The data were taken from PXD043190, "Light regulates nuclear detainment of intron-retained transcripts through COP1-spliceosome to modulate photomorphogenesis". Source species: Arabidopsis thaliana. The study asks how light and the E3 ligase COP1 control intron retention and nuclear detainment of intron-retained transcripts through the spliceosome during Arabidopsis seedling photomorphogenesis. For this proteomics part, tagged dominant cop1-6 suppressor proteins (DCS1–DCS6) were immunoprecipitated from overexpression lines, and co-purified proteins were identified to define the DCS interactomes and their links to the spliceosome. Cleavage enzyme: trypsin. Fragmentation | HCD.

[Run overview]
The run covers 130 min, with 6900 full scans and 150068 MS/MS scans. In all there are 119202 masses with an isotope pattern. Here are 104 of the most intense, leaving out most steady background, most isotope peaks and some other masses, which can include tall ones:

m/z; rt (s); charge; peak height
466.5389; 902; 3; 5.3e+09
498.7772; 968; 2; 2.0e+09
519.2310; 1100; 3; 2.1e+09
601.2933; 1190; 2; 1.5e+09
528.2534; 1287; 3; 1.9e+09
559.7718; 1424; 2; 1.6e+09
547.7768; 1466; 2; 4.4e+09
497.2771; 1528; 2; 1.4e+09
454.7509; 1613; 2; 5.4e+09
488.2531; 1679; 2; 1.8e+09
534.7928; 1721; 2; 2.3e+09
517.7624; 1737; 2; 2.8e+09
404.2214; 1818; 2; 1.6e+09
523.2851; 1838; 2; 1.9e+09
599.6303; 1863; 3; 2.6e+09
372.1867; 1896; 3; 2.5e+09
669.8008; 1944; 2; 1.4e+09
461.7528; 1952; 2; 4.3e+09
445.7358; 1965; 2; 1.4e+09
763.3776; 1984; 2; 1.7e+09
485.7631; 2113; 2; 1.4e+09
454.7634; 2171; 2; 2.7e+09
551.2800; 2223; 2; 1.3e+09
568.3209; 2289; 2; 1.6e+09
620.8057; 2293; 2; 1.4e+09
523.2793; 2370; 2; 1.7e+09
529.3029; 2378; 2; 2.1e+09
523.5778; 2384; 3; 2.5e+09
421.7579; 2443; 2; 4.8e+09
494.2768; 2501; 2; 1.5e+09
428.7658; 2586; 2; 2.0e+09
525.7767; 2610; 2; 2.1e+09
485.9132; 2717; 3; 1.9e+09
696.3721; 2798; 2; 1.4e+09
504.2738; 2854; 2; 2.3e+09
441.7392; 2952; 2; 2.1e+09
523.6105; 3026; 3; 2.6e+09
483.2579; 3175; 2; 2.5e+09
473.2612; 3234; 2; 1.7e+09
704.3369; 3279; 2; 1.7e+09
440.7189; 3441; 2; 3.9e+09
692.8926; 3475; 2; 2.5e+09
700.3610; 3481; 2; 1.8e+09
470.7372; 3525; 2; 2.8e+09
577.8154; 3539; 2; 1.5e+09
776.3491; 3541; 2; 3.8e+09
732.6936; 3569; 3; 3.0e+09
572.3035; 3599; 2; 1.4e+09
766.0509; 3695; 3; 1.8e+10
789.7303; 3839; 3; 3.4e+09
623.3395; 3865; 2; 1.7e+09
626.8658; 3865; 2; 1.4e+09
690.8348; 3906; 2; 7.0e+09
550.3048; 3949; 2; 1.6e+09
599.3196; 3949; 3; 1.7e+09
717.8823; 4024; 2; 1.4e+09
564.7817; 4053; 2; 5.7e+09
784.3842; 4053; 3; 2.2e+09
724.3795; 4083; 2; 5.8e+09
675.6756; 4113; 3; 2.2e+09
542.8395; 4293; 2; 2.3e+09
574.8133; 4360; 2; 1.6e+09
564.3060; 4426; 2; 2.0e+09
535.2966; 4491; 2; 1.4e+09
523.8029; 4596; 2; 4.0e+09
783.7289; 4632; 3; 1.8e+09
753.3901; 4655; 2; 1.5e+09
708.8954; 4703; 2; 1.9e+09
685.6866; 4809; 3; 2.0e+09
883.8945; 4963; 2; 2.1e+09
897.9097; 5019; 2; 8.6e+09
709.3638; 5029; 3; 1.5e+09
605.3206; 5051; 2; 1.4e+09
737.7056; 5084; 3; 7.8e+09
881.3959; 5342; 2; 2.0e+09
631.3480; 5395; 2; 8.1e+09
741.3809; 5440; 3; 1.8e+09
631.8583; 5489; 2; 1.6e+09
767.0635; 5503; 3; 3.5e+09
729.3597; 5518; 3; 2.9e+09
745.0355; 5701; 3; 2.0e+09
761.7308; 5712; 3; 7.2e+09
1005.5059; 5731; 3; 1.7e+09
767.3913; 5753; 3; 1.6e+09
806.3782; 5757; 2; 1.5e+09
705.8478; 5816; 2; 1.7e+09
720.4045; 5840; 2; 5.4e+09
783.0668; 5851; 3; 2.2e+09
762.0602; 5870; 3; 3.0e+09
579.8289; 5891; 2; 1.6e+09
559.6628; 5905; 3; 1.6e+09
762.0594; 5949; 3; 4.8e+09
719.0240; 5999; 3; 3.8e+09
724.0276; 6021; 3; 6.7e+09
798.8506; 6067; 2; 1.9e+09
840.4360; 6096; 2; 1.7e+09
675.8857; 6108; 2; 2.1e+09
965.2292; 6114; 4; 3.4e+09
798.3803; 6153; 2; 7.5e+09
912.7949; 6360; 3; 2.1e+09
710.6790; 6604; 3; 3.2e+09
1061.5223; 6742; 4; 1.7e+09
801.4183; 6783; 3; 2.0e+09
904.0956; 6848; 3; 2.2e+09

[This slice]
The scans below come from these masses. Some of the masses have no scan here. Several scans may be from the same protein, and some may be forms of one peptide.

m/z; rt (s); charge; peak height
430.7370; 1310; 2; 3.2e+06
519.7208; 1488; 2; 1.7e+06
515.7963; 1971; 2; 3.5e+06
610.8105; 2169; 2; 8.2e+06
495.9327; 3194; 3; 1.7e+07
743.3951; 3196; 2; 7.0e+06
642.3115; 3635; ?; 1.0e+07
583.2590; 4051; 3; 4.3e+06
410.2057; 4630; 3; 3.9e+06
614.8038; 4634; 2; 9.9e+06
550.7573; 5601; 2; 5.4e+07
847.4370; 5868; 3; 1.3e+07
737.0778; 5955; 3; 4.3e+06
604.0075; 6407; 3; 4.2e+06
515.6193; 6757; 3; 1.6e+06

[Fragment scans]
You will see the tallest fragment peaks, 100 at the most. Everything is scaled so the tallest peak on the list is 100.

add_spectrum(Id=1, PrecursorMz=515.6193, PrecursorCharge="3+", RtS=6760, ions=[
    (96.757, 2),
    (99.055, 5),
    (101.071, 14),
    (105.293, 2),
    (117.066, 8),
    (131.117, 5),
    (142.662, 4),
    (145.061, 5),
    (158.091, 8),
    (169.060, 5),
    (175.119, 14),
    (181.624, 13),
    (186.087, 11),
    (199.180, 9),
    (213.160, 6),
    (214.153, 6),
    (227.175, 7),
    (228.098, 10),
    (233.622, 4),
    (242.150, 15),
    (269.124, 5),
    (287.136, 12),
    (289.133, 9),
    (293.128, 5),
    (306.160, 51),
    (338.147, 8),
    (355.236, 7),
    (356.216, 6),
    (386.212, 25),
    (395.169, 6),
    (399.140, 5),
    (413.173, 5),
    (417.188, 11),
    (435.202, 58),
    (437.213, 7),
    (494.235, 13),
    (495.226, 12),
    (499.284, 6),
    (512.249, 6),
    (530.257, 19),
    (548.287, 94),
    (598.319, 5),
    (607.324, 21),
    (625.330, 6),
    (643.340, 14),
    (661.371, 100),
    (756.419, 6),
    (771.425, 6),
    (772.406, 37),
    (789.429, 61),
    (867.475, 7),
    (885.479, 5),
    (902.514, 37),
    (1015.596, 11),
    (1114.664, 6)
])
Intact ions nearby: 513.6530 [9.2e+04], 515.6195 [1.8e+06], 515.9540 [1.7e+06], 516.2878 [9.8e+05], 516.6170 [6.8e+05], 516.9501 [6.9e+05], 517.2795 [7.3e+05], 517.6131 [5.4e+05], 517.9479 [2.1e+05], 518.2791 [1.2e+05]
Fragment matches:
- 175.119: y1 +R
- 306.160: y2 +M
- 435.202: y3 +E
- 548.287: y4 +L
- 661.371: y5 +L
- 789.429: y6 +Q
- 902.514: y7 +L
- 1015.596: y8 +L
- 1114.664: y9 +V
- 145.061: b2 +GS
- 530.257: b6
- 643.340: b7 +L
- 756.419: b8 +L
- 158.091: y1-NH3
- 289.133: y2-NH3
- 417.188: y3-H2O
- 771.425: y6-H2O
- 772.406: y6-NH3
- 386.212: y6-H2O²⁺
- 885.479: y7-NH3
- 228.098: b3-H2O
- 512.249: b6-H2O
- 625.330: b7-H2O
- 117.066: a2
- 186.087: int(GQ)
- 199.180: int(LL-CO)
- 213.160: int(VL)
- 214.153: int(LQ-CO)
- 227.175: int(LL)
- 242.150: int(LQ)
- 269.124: int(TGQ-H2O)
- 287.136: int(TGQ)
- 355.236: int(LLQ)
- 356.216: int(LLE)
- 101.071: imm Q
Putative peptide: GSTGQVLLQLLEMR (99%)
Source protein: Small ribosomal subunit protein uS4c (rps4, P56799)

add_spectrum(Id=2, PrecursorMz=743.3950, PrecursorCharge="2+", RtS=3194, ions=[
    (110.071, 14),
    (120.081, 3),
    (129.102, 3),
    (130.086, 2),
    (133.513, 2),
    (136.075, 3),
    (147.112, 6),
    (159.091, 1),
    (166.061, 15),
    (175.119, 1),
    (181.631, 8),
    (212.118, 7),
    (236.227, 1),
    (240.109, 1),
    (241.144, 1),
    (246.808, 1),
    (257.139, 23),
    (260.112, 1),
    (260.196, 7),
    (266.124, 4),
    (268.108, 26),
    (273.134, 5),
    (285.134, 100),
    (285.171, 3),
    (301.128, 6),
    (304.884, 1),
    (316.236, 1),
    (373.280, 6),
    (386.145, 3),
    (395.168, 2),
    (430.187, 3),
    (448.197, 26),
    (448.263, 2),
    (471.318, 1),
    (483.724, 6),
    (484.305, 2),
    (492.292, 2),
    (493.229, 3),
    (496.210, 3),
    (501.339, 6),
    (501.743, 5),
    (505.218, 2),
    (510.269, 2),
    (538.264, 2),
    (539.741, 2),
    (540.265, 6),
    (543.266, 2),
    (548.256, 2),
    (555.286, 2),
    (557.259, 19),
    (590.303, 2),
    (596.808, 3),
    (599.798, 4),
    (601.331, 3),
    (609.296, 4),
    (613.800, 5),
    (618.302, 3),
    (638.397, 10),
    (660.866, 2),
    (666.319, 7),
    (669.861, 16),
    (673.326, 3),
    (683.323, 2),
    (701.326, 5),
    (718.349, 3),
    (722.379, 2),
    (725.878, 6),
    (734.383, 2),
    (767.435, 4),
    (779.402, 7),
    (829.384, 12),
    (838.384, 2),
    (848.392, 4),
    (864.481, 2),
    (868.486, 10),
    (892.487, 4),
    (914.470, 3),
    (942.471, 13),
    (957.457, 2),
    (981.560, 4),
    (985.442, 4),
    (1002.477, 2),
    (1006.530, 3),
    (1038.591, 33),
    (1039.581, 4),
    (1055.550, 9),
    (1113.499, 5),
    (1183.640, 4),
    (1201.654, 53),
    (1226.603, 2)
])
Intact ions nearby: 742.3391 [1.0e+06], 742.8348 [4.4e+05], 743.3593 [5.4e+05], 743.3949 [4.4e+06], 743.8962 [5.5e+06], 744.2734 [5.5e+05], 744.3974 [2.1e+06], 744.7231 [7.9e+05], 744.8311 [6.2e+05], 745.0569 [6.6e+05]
Fragment matches:
- 147.112: y1 +K
- 260.196: y2 +L
- 373.280: y3 +L
- 501.339: y4 +Q
- 638.397: y5 +H
- 767.435: y6 +E
- 868.486: y7 +T
- 1038.591: y9 +GL
- 1201.654: y10 +Y
- 601.331: y10²⁺
- 669.861: y11²⁺ +H
- 285.134: b2 +FH
- 448.197: b3 +Y
- 505.218: b4 +G
- 618.302: b5 +L
- 848.392: b7 +TE
- 985.442: b8 +H
- 493.229: b8²⁺
- 1113.499: b9 +Q
- 557.259: b9²⁺
- 1226.603: b10 +L
- 613.800: b10²⁺
- 129.102: y1-H2O
- 130.086: y1-NH3
- 1183.640: y10-H2O
- 430.187: b3-H2O
- 548.256: b9-H2O²⁺
- 257.139: a2
- 957.457: a8
- 734.383: precursor-H2O²⁺
- 266.124: int(HQ)
- 273.134: int(HY-CO)
- 301.128: int(HY)
- 395.168: int(EHQ)
- 492.292: int(HQLL)
- 110.071: imm H
- 120.081: imm F
- 136.075: imm Y
Putative peptide: FHYGLTEHQLLK (99%)
Source protein: Small ribosomal subunit protein uS4c (rps4, P56799)

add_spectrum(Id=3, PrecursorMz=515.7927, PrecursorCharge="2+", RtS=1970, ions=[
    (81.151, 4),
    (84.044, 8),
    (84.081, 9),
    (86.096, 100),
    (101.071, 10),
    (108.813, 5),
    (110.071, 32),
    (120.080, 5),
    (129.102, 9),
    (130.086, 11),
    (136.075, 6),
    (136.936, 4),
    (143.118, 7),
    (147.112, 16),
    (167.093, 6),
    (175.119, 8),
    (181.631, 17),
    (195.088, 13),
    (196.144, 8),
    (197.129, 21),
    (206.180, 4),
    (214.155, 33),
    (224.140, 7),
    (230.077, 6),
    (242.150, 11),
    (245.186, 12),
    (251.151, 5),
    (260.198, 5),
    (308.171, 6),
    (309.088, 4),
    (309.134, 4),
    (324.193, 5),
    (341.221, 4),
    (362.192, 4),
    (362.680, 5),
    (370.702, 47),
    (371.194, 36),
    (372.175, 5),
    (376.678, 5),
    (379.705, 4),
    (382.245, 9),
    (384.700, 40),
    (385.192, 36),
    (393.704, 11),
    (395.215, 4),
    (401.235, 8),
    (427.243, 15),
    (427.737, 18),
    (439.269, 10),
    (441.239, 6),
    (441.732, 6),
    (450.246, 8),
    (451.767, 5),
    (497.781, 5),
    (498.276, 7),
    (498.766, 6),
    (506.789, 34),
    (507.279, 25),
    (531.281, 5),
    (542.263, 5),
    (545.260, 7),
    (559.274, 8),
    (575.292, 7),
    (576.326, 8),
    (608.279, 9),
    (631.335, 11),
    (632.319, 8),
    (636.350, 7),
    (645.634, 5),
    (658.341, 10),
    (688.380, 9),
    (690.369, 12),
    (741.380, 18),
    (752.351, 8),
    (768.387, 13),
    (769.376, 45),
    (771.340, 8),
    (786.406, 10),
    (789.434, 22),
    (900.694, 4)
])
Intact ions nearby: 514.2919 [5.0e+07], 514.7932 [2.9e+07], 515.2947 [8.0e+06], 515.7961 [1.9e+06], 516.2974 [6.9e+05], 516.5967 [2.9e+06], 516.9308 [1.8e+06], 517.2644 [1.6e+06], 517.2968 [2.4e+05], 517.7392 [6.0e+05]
Fragment matches:
- 245.186: y2 +IL
- 382.245: y3 +H
- 439.269: y4 +G
- 576.326: y5 +H
- 690.369: y6 +N
- 789.434: y7 +V
- 451.767: y8²⁺ +L
- 242.150: b2 +QL
- 341.221: b3 +V
- 786.406: b7
- 393.704: b7²⁺
- 450.246: b8²⁺ +I
- 224.140: b2-H2O
- 324.193: b3-NH3
- 575.292: b5-NH3
- 631.335: b6-H2O
- 632.319: b6-NH3
- 768.387: b7-H2O
- 769.376: b7-NH3
- 384.700: b7-H2O²⁺
- 385.192: b7-NH3²⁺
- 441.239: b8-H2O²⁺
- 441.732: b8-NH3²⁺
- 101.071: a1
- 214.155: a2
- 506.789: precursor-H2O²⁺
- 507.279: precursor-NH3²⁺
- 167.093: int(HG-CO)
- 195.088: int(HG)
- 251.151: int(HI)
- 308.171: int(GHI)
- 84.044: imm Q-NH3
- 86.096: imm L/I
- 110.071: imm H
Putative peptide: QLVNHGHIL (99%)
Source protein: Small ribosomal subunit protein uS4c (rps4, P56799)

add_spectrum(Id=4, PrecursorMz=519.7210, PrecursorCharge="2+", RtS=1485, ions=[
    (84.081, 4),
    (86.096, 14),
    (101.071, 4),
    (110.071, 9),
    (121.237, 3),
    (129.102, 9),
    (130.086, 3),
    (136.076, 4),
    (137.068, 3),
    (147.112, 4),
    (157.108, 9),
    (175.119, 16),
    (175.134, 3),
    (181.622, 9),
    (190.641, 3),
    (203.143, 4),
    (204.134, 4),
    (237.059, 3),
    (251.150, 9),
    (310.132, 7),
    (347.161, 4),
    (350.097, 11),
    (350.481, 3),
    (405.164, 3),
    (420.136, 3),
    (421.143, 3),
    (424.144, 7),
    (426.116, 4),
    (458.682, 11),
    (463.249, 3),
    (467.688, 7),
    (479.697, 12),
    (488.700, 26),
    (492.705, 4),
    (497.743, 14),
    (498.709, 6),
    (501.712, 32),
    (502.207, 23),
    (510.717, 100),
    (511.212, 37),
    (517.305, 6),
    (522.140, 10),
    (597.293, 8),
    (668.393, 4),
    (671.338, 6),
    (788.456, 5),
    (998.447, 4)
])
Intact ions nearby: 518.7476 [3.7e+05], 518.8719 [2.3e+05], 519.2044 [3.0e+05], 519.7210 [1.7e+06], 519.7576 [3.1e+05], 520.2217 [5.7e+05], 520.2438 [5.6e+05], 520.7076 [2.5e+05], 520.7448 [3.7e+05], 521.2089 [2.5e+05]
Fragment matches: none
Putative peptide: no peptide assigned

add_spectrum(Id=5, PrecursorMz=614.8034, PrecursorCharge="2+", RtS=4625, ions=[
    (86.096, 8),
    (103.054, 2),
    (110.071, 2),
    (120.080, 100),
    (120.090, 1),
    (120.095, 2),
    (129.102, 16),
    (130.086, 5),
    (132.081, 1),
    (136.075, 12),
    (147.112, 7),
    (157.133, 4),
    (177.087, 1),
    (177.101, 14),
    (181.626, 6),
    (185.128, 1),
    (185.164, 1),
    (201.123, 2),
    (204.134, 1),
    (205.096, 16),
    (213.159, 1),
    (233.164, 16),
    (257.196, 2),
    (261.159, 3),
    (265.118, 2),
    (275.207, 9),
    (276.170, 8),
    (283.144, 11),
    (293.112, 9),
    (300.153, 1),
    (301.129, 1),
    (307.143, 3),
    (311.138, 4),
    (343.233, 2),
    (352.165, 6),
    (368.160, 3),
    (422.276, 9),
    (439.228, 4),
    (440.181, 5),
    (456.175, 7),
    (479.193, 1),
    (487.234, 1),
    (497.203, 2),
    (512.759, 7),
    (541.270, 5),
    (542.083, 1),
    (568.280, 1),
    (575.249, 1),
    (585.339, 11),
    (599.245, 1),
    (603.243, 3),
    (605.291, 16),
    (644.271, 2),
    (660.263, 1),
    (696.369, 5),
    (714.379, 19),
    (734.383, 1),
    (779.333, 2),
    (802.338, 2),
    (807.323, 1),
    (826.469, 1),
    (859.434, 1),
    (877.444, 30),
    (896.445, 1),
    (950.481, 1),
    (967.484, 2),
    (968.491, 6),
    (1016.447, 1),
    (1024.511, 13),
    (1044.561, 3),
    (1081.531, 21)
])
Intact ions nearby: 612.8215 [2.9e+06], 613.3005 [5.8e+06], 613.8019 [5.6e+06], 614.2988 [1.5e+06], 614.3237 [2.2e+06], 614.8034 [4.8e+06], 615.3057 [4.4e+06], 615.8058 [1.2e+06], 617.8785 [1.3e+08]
Fragment matches:
- 147.112: y1 +K
- 275.207: y2 +K
- 422.276: y3 +F
- 585.339: y4 +Y
- 714.379: y5 +E
- 877.444: y6 +Y
- 439.228: y6²⁺
- 1024.511: y7 +F
- 512.759: y7²⁺
- 1081.531: y8 +G
- 541.270: y8²⁺
- 205.096: b2 +FG
- 352.165: b3 +F
- 644.271: b5 +YE
- 129.102: y1-H2O
- 130.086: y1-NH3
- 257.196: y2-H2O
- 696.369: y5-H2O
- 859.434: y6-H2O
- 177.101: a2
- 265.118: int(YE-CO)
- 276.170: int(FK)
- 283.144: int(FY-CO)
- 293.112: int(YE)
- 311.138: int(FY)
- 368.160: int(GFY)
- 440.181: int(FYE)
- 456.175: int(YEY)
- 497.203: int(GFYE)
- 603.243: int(FYEY)
- 120.080: imm F
- 136.075: imm Y
Putative peptide: FGFYEYFKK (99%)
Source protein: Mitochondrial phosphate carrier protein 3, mitochondrial (MPT3, Q9FMU6)

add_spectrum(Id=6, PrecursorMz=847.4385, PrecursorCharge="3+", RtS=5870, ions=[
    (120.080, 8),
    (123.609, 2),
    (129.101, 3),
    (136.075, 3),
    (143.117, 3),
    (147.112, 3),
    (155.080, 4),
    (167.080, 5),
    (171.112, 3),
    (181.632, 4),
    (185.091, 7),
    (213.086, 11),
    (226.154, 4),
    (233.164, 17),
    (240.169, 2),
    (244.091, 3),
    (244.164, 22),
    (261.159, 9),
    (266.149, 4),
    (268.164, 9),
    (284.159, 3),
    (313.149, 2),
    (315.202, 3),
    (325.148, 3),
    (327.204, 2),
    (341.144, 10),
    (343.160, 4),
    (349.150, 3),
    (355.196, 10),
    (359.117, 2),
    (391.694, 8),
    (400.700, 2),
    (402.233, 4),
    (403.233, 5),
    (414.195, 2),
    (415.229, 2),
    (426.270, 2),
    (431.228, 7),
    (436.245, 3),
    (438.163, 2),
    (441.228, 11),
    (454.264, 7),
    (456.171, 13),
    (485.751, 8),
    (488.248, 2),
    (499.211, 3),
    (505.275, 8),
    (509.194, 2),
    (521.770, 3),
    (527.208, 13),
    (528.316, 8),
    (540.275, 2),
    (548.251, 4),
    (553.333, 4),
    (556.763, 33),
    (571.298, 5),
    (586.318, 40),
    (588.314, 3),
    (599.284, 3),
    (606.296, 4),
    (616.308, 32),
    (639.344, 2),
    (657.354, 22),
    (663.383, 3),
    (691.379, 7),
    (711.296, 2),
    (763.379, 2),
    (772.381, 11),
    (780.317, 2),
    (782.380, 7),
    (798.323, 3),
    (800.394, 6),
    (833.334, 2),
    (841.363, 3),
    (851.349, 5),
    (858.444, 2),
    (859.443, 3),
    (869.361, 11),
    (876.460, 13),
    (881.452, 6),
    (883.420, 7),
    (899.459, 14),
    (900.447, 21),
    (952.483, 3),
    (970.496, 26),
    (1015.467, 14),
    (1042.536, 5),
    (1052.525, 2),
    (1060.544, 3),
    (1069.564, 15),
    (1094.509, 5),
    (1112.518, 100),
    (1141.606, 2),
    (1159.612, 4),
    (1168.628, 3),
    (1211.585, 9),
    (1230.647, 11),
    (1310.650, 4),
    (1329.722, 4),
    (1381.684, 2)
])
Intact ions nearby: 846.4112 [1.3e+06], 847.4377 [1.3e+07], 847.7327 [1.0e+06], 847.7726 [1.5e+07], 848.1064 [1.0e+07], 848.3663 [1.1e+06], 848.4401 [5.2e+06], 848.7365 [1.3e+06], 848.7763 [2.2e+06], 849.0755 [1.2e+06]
Fragment matches:
- 147.112: y1 +K
- 244.164: y2 +P
- 315.202: y3 +A
- 402.233: y4 +S
- 586.318: y6 +PS
- 657.354: y7 +A
- 772.381: y8 +D
- 900.447: y9 +Q
- 1015.467: y10 +D
- 1112.518: y11 +P
- 556.763: y11²⁺
- 1211.585: y12 +V
- 606.296: y12²⁺
- 1310.650: y13 +V
- 1381.684: y14 +A
- 261.159: b2 +LF
- 415.229: b4 +PG
- 528.316: b5 +L
- 691.379: b6 +Y
- 876.460: b8 +GQ
- 1060.544: b10 +PS
- 1159.612: b11 +V
- 1230.647: b12 +A
- 1329.722: b13 +V
- 129.101: y1-H2O
- 226.154: y2-H2O
- 639.344: y7-H2O
- 883.420: y9-NH3
- 1094.509: y11-H2O
- 548.251: y11-NH3²⁺
- 858.444: b8-H2O
- 1042.536: b10-H2O
- 1141.606: b11-H2O
- 233.164: a2
- 663.383: a6
- 143.117: int(GL-CO)
- 155.080: int(PG)
- 167.080: int(PS-H2O)
- 171.112: int(GL)
- 185.091: int(PS)
- 213.086: int(PD)
- 244.091: int(DQ)
- 266.149: int(PSV-H2O)
- 268.164: int(PGL)
- 284.159: int(PSV)
- 313.149: int(QPS)
- 341.144: int(PDQ)
- 343.160: int(APSS)
- 349.150: int(YGQ)
- 355.196: int(PSVA)
- 359.117: int(DQD)
- 431.228: int(PGLY)
- 454.264: int(PSVAV)
- 456.171: int(PDQD)
- 488.248: int(PGLYG)
- 527.208: int(PDQDA)
- 553.333: int(PSVAVV)
- 616.308: int(PGLYGQ)
- 120.080: imm F
- 136.075: imm Y
Putative peptide: LFPGLYGQPSVAVVPDQDAPSSAPK (99%)
Source protein: Pyrophosphate--fructose 6-phosphate 1-phosphotransferase subunit beta 1 (PFP-BETA1, Q8W4M5)

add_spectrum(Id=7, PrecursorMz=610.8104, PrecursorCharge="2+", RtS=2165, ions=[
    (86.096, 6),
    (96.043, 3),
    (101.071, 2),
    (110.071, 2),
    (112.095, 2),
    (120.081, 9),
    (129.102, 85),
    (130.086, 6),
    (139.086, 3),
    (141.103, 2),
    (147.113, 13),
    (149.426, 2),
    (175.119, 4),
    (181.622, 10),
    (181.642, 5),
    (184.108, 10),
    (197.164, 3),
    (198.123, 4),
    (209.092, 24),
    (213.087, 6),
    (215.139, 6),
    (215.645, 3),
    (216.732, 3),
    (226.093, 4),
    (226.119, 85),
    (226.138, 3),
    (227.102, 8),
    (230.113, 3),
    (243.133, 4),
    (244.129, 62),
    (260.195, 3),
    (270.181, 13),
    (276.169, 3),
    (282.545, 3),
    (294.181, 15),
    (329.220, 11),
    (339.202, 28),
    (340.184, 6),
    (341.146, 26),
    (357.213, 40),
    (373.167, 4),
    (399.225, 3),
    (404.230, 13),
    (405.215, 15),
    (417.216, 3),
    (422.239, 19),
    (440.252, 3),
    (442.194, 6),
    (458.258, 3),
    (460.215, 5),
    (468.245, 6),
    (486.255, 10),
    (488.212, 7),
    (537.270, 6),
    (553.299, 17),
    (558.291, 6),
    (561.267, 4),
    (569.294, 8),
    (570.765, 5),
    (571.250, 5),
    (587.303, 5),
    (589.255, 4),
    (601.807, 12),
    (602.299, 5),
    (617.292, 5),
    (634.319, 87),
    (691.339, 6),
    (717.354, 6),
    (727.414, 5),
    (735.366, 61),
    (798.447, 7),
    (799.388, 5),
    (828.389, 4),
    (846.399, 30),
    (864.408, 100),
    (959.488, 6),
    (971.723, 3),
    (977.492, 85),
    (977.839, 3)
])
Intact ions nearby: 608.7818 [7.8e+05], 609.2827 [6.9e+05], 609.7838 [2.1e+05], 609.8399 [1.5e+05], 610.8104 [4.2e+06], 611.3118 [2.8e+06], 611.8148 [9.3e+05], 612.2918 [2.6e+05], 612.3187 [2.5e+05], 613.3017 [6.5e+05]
Fragment matches:
- 147.113: y1 +K
- 294.181: y2 +F
- 422.239: y3 +Q
- 537.270: y4 +D
- 634.319: y5 +P
- 735.366: y6 +T
- 864.408: y7 +E
- 977.492: y8 +I
- 553.299: y9²⁺ +K
- 244.129: b2 +DK
- 357.213: b3 +I
- 486.255: b4 +E
- 587.303: b5 +T
- 799.388: b7 +PD
- 129.102: y1-H2O
- 130.086: y1-NH3
- 276.169: y2-H2O
- 404.230: y3-H2O
- 405.215: y3-NH3
- 617.292: y5-NH3
- 717.354: y6-H2O
- 846.399: y7-H2O
- 959.488: y8-H2O
- 226.119: b2-H2O
- 227.102: b2-NH3
- 339.202: b3-H2O
- 340.184: b3-NH3
- 468.245: b4-H2O
- 569.294: b5-H2O
- 329.220: a3
- 458.258: a4
- 601.807: precursor-H2O²⁺
- 602.299: precursor-NH3²⁺
- 213.087: int(PD)
- 215.139: int(IE-CO)
- 243.133: int(IE)
- 341.146: int(PDQ)
- 442.194: int(TPDQ)
- 488.212: int(PDQF)
- 86.096: imm L/I
- 101.071: imm Q
- 120.081: imm F
Putative peptide: DKIETPDQFK (99%)
Source protein: Pyrophosphate--fructose 6-phosphate 1-phosphotransferase subunit beta 1 (PFP-BETA1, Q8W4M5)

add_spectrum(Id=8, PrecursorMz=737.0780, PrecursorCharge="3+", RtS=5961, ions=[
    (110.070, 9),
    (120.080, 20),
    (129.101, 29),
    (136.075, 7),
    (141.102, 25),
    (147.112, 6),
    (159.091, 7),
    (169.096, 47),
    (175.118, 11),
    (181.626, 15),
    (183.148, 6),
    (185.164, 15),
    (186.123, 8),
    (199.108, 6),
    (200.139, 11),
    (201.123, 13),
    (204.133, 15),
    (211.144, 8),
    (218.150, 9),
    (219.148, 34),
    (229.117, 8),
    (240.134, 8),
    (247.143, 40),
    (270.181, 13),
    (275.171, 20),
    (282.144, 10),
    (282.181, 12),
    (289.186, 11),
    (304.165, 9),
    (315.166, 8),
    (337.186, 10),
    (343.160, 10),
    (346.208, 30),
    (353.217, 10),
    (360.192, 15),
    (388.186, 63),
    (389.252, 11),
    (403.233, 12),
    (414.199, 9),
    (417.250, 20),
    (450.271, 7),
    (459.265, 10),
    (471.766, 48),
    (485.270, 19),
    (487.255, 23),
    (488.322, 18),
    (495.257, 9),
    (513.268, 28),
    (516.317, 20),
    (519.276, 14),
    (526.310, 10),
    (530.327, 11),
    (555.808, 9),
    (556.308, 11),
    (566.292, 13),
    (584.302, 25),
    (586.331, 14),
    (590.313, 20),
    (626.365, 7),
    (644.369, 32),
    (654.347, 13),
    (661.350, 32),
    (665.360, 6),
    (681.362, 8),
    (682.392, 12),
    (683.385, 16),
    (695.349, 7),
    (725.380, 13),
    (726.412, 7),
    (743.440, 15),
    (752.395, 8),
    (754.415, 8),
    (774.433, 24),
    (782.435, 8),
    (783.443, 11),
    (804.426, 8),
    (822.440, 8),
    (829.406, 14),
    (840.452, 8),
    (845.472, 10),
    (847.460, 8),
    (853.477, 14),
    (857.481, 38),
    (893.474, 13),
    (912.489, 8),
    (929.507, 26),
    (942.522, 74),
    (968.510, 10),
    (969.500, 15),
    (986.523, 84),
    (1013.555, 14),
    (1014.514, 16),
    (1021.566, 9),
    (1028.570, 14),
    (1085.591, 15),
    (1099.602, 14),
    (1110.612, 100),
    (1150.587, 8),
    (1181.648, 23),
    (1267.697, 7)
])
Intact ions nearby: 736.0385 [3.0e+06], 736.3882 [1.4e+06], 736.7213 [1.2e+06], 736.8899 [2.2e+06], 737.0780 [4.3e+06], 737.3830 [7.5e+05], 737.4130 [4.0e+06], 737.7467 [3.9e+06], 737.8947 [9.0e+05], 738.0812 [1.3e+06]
Fragment matches:
- 218.150: y2 +KA
- 289.186: y3 +A
- 519.276: y5 +TE
- 590.313: y6 +A
- 661.350: y7 +A
- 774.433: y8 +I
- 845.472: y9 +A
- 942.522: y10 +P
- 471.766: y10²⁺
- 1013.555: y11 +A
- 1110.612: y12 +P
- 555.808: y12²⁺
- 1181.648: y13 +A
- 847.460: y19²⁺
- 247.143: b2 +VF
- 346.208: b3 +V
- 403.233: b4 +G
- 516.317: b5 +L
- 929.507: b10
- 1028.570: b11 +V
- 1099.602: b12 +A
- 1267.697: b14 +PA
- 200.139: y2-H2O
- 201.123: y2-NH3
- 219.148: a2
- 488.322: a5
- 240.134: int(APA)
- 270.181: int(VGL)
- 282.181: int(PAI)
- 304.165: int(FVG)
- 315.166: int(TGGV)
- 337.186: int(APAP)
- 353.217: int(APAI)
- 414.199: int(PTTGG)
- 417.250: int(FVGL)
- 450.271: int(PAPAI)
- 513.268: int(PTTGGV)
- 120.080: imm F
- 556.308: y12²⁺+i
Putative peptide: VFVGLPTTGGVAPAPAIAATEAKA (99%)
Source protein: Mitochondrial phosphate carrier protein 3, mitochondrial (MPT3, Q9FMU6)

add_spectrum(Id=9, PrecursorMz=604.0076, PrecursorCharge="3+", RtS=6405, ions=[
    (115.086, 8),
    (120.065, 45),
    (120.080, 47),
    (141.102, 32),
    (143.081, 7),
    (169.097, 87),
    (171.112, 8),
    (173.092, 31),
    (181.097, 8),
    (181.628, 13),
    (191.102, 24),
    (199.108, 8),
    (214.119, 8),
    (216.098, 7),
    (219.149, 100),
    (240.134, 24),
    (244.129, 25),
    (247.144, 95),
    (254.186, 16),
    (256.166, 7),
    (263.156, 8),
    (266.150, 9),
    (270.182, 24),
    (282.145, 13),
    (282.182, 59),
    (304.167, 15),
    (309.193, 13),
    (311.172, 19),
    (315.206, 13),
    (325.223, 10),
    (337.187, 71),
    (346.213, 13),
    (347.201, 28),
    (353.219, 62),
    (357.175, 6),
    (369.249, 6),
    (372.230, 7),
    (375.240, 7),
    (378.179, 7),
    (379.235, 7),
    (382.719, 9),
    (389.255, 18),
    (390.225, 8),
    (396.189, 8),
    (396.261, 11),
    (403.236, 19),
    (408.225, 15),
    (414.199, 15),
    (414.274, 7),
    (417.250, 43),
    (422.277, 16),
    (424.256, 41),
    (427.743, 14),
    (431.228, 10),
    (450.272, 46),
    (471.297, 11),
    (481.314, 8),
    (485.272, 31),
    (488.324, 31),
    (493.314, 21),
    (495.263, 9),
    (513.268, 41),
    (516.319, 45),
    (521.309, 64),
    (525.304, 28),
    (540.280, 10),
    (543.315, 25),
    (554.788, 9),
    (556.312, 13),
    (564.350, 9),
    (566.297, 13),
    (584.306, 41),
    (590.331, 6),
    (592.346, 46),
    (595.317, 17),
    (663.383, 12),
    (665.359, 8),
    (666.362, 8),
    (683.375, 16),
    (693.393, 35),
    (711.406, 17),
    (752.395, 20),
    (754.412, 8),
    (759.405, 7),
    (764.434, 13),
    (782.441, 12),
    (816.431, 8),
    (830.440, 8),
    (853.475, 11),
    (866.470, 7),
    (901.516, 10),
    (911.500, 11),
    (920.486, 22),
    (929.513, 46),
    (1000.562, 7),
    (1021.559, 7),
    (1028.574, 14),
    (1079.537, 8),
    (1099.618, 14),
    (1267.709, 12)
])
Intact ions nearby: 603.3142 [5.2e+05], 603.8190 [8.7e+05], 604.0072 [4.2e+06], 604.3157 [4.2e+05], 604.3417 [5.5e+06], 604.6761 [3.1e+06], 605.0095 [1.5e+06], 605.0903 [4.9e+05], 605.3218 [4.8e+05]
Relative to scan 8, the neutral mass is about 399.21 Da lighter. Shared peaks include that scan's b2, b3, b4, b5, b10, b11, b12 and b14. Moved by the same mass: scan 8's y5 to 120.065 (y1 here), y6 to 191.102 (y2 here), y10 to 543.315 (y6 here), y12 to 711.406 (y8 here), y13 to 782.441 (y9 here).
Fragment matches:
- 120.065: y1 +T
- 191.102: y2 +A
- 543.315: y6
- 711.406: y8 +PA
- 782.441: y9 +A
- 247.144: b2 +VF
- 346.213: b3 +V
- 403.236: b4 +G
- 516.319: b5 +L
- 929.513: b10
- 1028.574: b11 +V
- 1099.618: b12 +A
- 1267.709: b14 +PA
- 173.092: y2-H2O
- 244.129: y3-H2O
- 525.304: y6-H2O
- 693.393: y8-H2O
- 764.434: y9-H2O
- 911.500: b10-H2O
- 219.149: a2
- 375.240: a4
- 488.324: a5
- 901.516: a10
- 214.119: int(GGV)
- 216.098: int(TGG)
- 240.134: int(APA)
- 256.166: int(AIA)
- 266.150: int(PAP)
- 270.182: int(VGL)
- 282.182: int(PAI)
- 304.167: int(FVG)
- 337.187: int(APAP)
- 353.219: int(APAI)
- 357.175: int(PTTG)
- 414.199: int(PTTGG)
- 417.250: int(FVGL)
- 424.256: int(PAIAA)
- 450.272: int(PAPAI)
- 513.268: int(PTTGGV)
- 521.309: int(PAPAIA)
- 120.080: imm F
Putative peptide: VFVGLPTTGGVAPAPAIAAT (99%)
Source protein: Mitochondrial phosphate carrier protein 3, mitochondrial (MPT3, Q9FMU6)

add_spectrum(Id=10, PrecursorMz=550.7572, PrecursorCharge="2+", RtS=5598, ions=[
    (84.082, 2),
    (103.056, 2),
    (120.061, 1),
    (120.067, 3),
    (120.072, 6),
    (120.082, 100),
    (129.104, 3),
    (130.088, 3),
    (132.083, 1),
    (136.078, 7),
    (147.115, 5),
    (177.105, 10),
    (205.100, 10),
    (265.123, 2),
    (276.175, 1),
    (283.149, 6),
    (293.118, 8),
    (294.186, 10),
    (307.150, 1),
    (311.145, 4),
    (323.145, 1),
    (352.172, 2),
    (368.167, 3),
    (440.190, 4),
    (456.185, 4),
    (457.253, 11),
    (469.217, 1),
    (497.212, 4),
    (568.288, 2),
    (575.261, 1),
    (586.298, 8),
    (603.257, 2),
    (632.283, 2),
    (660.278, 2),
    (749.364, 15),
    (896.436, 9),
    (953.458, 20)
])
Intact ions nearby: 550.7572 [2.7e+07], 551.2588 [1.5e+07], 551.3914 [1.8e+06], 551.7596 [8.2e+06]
Against scan 5, the neutral mass is about 128.09 Da lighter. Recurring here: scan 5's b2, b3 and y1. Moved by the same mass: scan 5's y3 to 294.186 (y2 here), y4 to 457.253 (y3 here), y5 to 586.298 (y4 here), y6 to 749.364 (y5 here), y7 to 896.436 (y6 here).
Fragment matches:
- 147.115: y1 +K
- 294.186: y2 +F
- 457.253: y3 +Y
- 586.298: y4 +E
- 749.364: y5 +Y
- 896.436: y6 +F
- 953.458: y7 +G
- 205.100: b2 +FG
- 352.172: b3 +F
- 129.104: y1-H2O
- 130.088: y1-NH3
- 276.175: y2-H2O
- 568.288: y4-H2O
- 177.105: a2
- 265.123: int(YE-CO)
- 283.149: int(FY-CO)
- 293.118: int(YE)
- 311.145: int(FY)
- 368.167: int(GFY)
- 440.190: int(FYE)
- 456.185: int(YEY)
- 497.212: int(GFYE)
- 603.257: int(FYEY)
- 84.082: imm K-NH3
- 120.082: imm F
- 136.078: imm Y
Putative peptide: FGFYEYFK (99%)
Source protein: Mitochondrial phosphate carrier protein 3, mitochondrial (MPT3, Q9FMU6)

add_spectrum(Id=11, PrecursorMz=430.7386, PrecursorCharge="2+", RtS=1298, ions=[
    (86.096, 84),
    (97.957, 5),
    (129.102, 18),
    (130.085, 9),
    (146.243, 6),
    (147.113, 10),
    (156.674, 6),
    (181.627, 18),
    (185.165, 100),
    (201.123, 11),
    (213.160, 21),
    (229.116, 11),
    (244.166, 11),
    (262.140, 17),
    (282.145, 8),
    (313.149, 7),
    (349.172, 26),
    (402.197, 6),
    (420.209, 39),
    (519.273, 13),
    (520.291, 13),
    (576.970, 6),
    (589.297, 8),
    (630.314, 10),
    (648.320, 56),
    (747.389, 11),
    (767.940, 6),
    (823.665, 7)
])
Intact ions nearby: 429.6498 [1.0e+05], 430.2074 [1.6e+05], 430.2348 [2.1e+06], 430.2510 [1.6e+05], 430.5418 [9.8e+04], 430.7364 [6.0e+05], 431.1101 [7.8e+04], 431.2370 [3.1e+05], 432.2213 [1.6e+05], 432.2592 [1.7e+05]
Fragment matches:
- 147.113: y1 +K
- 262.140: y2 +D
- 349.172: y3 +S
- 420.209: y4 +A
- 519.273: y5 +V
- 648.320: y6 +E
- 747.389: y7 +V
- 213.160: b2 +LV
- 129.102: y1-H2O
- 130.085: y1-NH3
- 402.197: y4-H2O
- 630.314: y6-H2O
- 185.165: a2
- 86.096: imm L/I
Putative peptide: LVEVASDK (99%)
Source protein: Probable zinc metalloprotease EGY1, chloroplastic (EGY1, Q949Y5)

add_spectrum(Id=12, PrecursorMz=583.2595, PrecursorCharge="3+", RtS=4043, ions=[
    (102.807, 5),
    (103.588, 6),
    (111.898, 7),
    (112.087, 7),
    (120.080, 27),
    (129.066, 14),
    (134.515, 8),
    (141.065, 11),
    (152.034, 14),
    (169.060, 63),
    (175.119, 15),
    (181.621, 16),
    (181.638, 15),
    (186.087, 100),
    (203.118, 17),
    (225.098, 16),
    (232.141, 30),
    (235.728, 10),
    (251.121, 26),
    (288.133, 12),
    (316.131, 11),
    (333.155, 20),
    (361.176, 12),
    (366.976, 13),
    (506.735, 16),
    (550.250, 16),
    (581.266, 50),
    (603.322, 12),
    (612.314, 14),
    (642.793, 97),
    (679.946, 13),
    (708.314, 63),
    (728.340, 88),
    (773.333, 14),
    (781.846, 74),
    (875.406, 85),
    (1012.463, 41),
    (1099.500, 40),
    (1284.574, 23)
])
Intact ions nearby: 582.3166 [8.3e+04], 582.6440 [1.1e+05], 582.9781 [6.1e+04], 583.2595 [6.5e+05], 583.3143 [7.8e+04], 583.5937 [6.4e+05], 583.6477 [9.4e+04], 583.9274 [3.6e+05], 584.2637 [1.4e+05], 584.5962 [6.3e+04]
Fragment matches:
- 175.119: y1 +R
- 232.141: y2 +G
- 581.266: y5 +GYE
- 728.340: y6 +F
- 875.406: y7 +F
- 1012.463: y8 +H
- 506.735: y8²⁺
- 1099.500: y9 +S
- 550.250: y9²⁺
- 1284.574: y11 +GQ
- 642.793: y11²⁺
- 708.314: y12²⁺ +M
- 781.846: y13²⁺ +F
- 186.087: b2 +GQ
- 333.155: b3 +F
- 773.333: y13-NH3²⁺
- 169.060: b2-NH3
- 316.131: b3-NH3
- 225.098: int(SH)
- 112.087: imm R-NH3
- 120.080: imm F
Putative peptide: GQFMGQSHFFGYEGR (99%)
Source protein: Pyrophosphate--fructose 6-phosphate 1-phosphotransferase subunit beta 1 (PFP-BETA1, Q8W4M5)

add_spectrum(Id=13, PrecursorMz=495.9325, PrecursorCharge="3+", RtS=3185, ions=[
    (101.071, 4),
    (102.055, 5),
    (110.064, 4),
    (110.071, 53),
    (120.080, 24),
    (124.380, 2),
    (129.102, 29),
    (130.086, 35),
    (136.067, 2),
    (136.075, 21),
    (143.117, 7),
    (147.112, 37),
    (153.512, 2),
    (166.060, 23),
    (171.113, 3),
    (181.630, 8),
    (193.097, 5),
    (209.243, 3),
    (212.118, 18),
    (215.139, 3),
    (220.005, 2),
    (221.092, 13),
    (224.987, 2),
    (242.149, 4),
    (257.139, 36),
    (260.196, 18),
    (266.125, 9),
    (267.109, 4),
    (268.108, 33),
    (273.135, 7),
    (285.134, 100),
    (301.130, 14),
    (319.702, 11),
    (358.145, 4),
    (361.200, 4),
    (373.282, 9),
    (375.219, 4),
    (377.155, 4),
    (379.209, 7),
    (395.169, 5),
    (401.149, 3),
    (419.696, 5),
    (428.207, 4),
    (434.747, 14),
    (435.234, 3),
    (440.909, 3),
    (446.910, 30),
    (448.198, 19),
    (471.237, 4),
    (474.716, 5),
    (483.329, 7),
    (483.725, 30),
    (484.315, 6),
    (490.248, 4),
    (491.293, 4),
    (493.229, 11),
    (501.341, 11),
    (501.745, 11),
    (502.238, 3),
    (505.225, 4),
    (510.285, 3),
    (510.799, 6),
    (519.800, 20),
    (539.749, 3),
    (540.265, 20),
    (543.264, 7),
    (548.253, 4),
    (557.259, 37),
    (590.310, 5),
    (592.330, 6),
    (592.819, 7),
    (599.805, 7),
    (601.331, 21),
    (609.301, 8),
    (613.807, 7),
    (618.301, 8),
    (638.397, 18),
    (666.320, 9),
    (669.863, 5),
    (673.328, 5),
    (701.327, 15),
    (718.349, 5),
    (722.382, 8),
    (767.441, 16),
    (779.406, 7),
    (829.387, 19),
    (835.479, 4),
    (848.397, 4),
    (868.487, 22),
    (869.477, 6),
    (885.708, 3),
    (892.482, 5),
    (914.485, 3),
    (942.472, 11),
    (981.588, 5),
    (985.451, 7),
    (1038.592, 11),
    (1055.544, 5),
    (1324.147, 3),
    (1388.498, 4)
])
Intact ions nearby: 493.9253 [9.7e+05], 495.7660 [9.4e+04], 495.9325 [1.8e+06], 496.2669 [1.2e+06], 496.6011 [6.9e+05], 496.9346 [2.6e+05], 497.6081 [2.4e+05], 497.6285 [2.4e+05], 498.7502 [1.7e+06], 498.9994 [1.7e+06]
The same neutral mass as scan 2, at another charge and at about the same time. Shared peaks include scan 2's y3, y4, y5, y6, y7, y9, y10²⁺ and y11²⁺.
Fragment matches:
- 147.112: y1 +K
- 260.196: y2 +L
- 373.282: y3 +L
- 501.341: y4 +Q
- 638.397: y5 +H
- 319.702: y5²⁺
- 767.441: y6 +E
- 868.487: y7 +T
- 434.747: y7²⁺
- 491.293: y8²⁺ +L
- 1038.592: y9 +G
- 519.800: y9²⁺
- 601.331: y10²⁺ +Y
- 669.863: y11²⁺ +H
- 446.910: y11³⁺
- 285.134: b2 +FH
- 448.198: b3 +Y
- 618.301: b5 +GL
- 848.397: b7 +TE
- 985.451: b8 +H
- 493.229: b8²⁺
- 557.259: b9²⁺ +Q
- 613.807: b10²⁺ +L
- 129.102: y1-H2O
- 130.086: y1-NH3
- 483.329: y4-H2O
- 484.315: y4-NH3
- 375.219: y6-H2O²⁺
- 510.799: y9-H2O²⁺
- 592.330: y10-H2O²⁺
- 592.819: y10-NH3²⁺
- 548.253: b9-H2O²⁺
- 257.139: a2
- 590.310: a5
- 143.117: int(GL-CO)
- 171.113: int(GL)
- 193.097: int(YG-CO)
- 215.139: int(LT)
- 221.092: int(YG)
- 242.149: int(QL)
- 266.125: int(HQ)
- 267.109: int(EH)
- 273.135: int(HY-CO)
- 301.130: int(HY)
- 377.155: int(EHQ-H2O)
- 379.209: int(HQL)
- 395.169: int(EHQ)
- 471.237: int(HYGL)
- 101.071: imm Q
- 102.055: imm E
- 110.071: imm H
- 120.080: imm F
- 136.075: imm Y
Putative peptide: FHYGLTEHQLLK (99%)
Source protein: Small ribosomal subunit protein uS4c (rps4, P56799)

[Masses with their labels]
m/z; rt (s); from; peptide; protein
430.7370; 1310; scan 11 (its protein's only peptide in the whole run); LVEVASDK; EGY1 (rests on one peptide)
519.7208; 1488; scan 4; unassigned; -
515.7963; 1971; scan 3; QLVNHGHIL; rps4
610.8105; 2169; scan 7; DKIETPDQFK; PFP-BETA1
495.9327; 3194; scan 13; FHYGLTEHQLLK; rps4
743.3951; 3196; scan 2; FHYGLTEHQLLK; rps4
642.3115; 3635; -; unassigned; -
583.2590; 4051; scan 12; GQFMGQSHFFGYEGR; PFP-BETA1
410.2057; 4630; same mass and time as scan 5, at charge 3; FGFYEYFKK; MPT3
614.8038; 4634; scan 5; FGFYEYFKK; MPT3
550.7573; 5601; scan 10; FGFYEYFK; MPT3
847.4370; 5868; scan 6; LFPGLYGQPSVAVVPDQDAPSSAPK; PFP-BETA1
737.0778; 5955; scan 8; VFVGLPTTGGVAPAPAIAATEAKA; MPT3
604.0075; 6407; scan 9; VFVGLPTTGGVAPAPAIAAT; MPT3
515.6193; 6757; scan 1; GSTGQVLLQLLEMR; rps4

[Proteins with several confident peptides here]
- Scans 1, 2, 3 and 13: 3 peptides of Small ribosomal subunit protein uS4c (rps4, P56799). These scans cover residues 56-67, 77-90 and 109-117 of its 201 residues.
- Scans 5, 8, 9 and 10: 4 peptides of Mitochondrial phosphate carrier protein 3, mitochondrial (MPT3, Q9FMU6). These scans cover residues 151-159 and 352-375 of its 375 residues.
- Scans 6, 7 and 12: 3 peptides of Pyrophosphate--fructose 6-phosphate 1-phosphotransferase subunit beta 1 (PFP-BETA1, Q8W4M5). These scans cover residues 71-95, 170-179 and 429-443 of its 566 residues.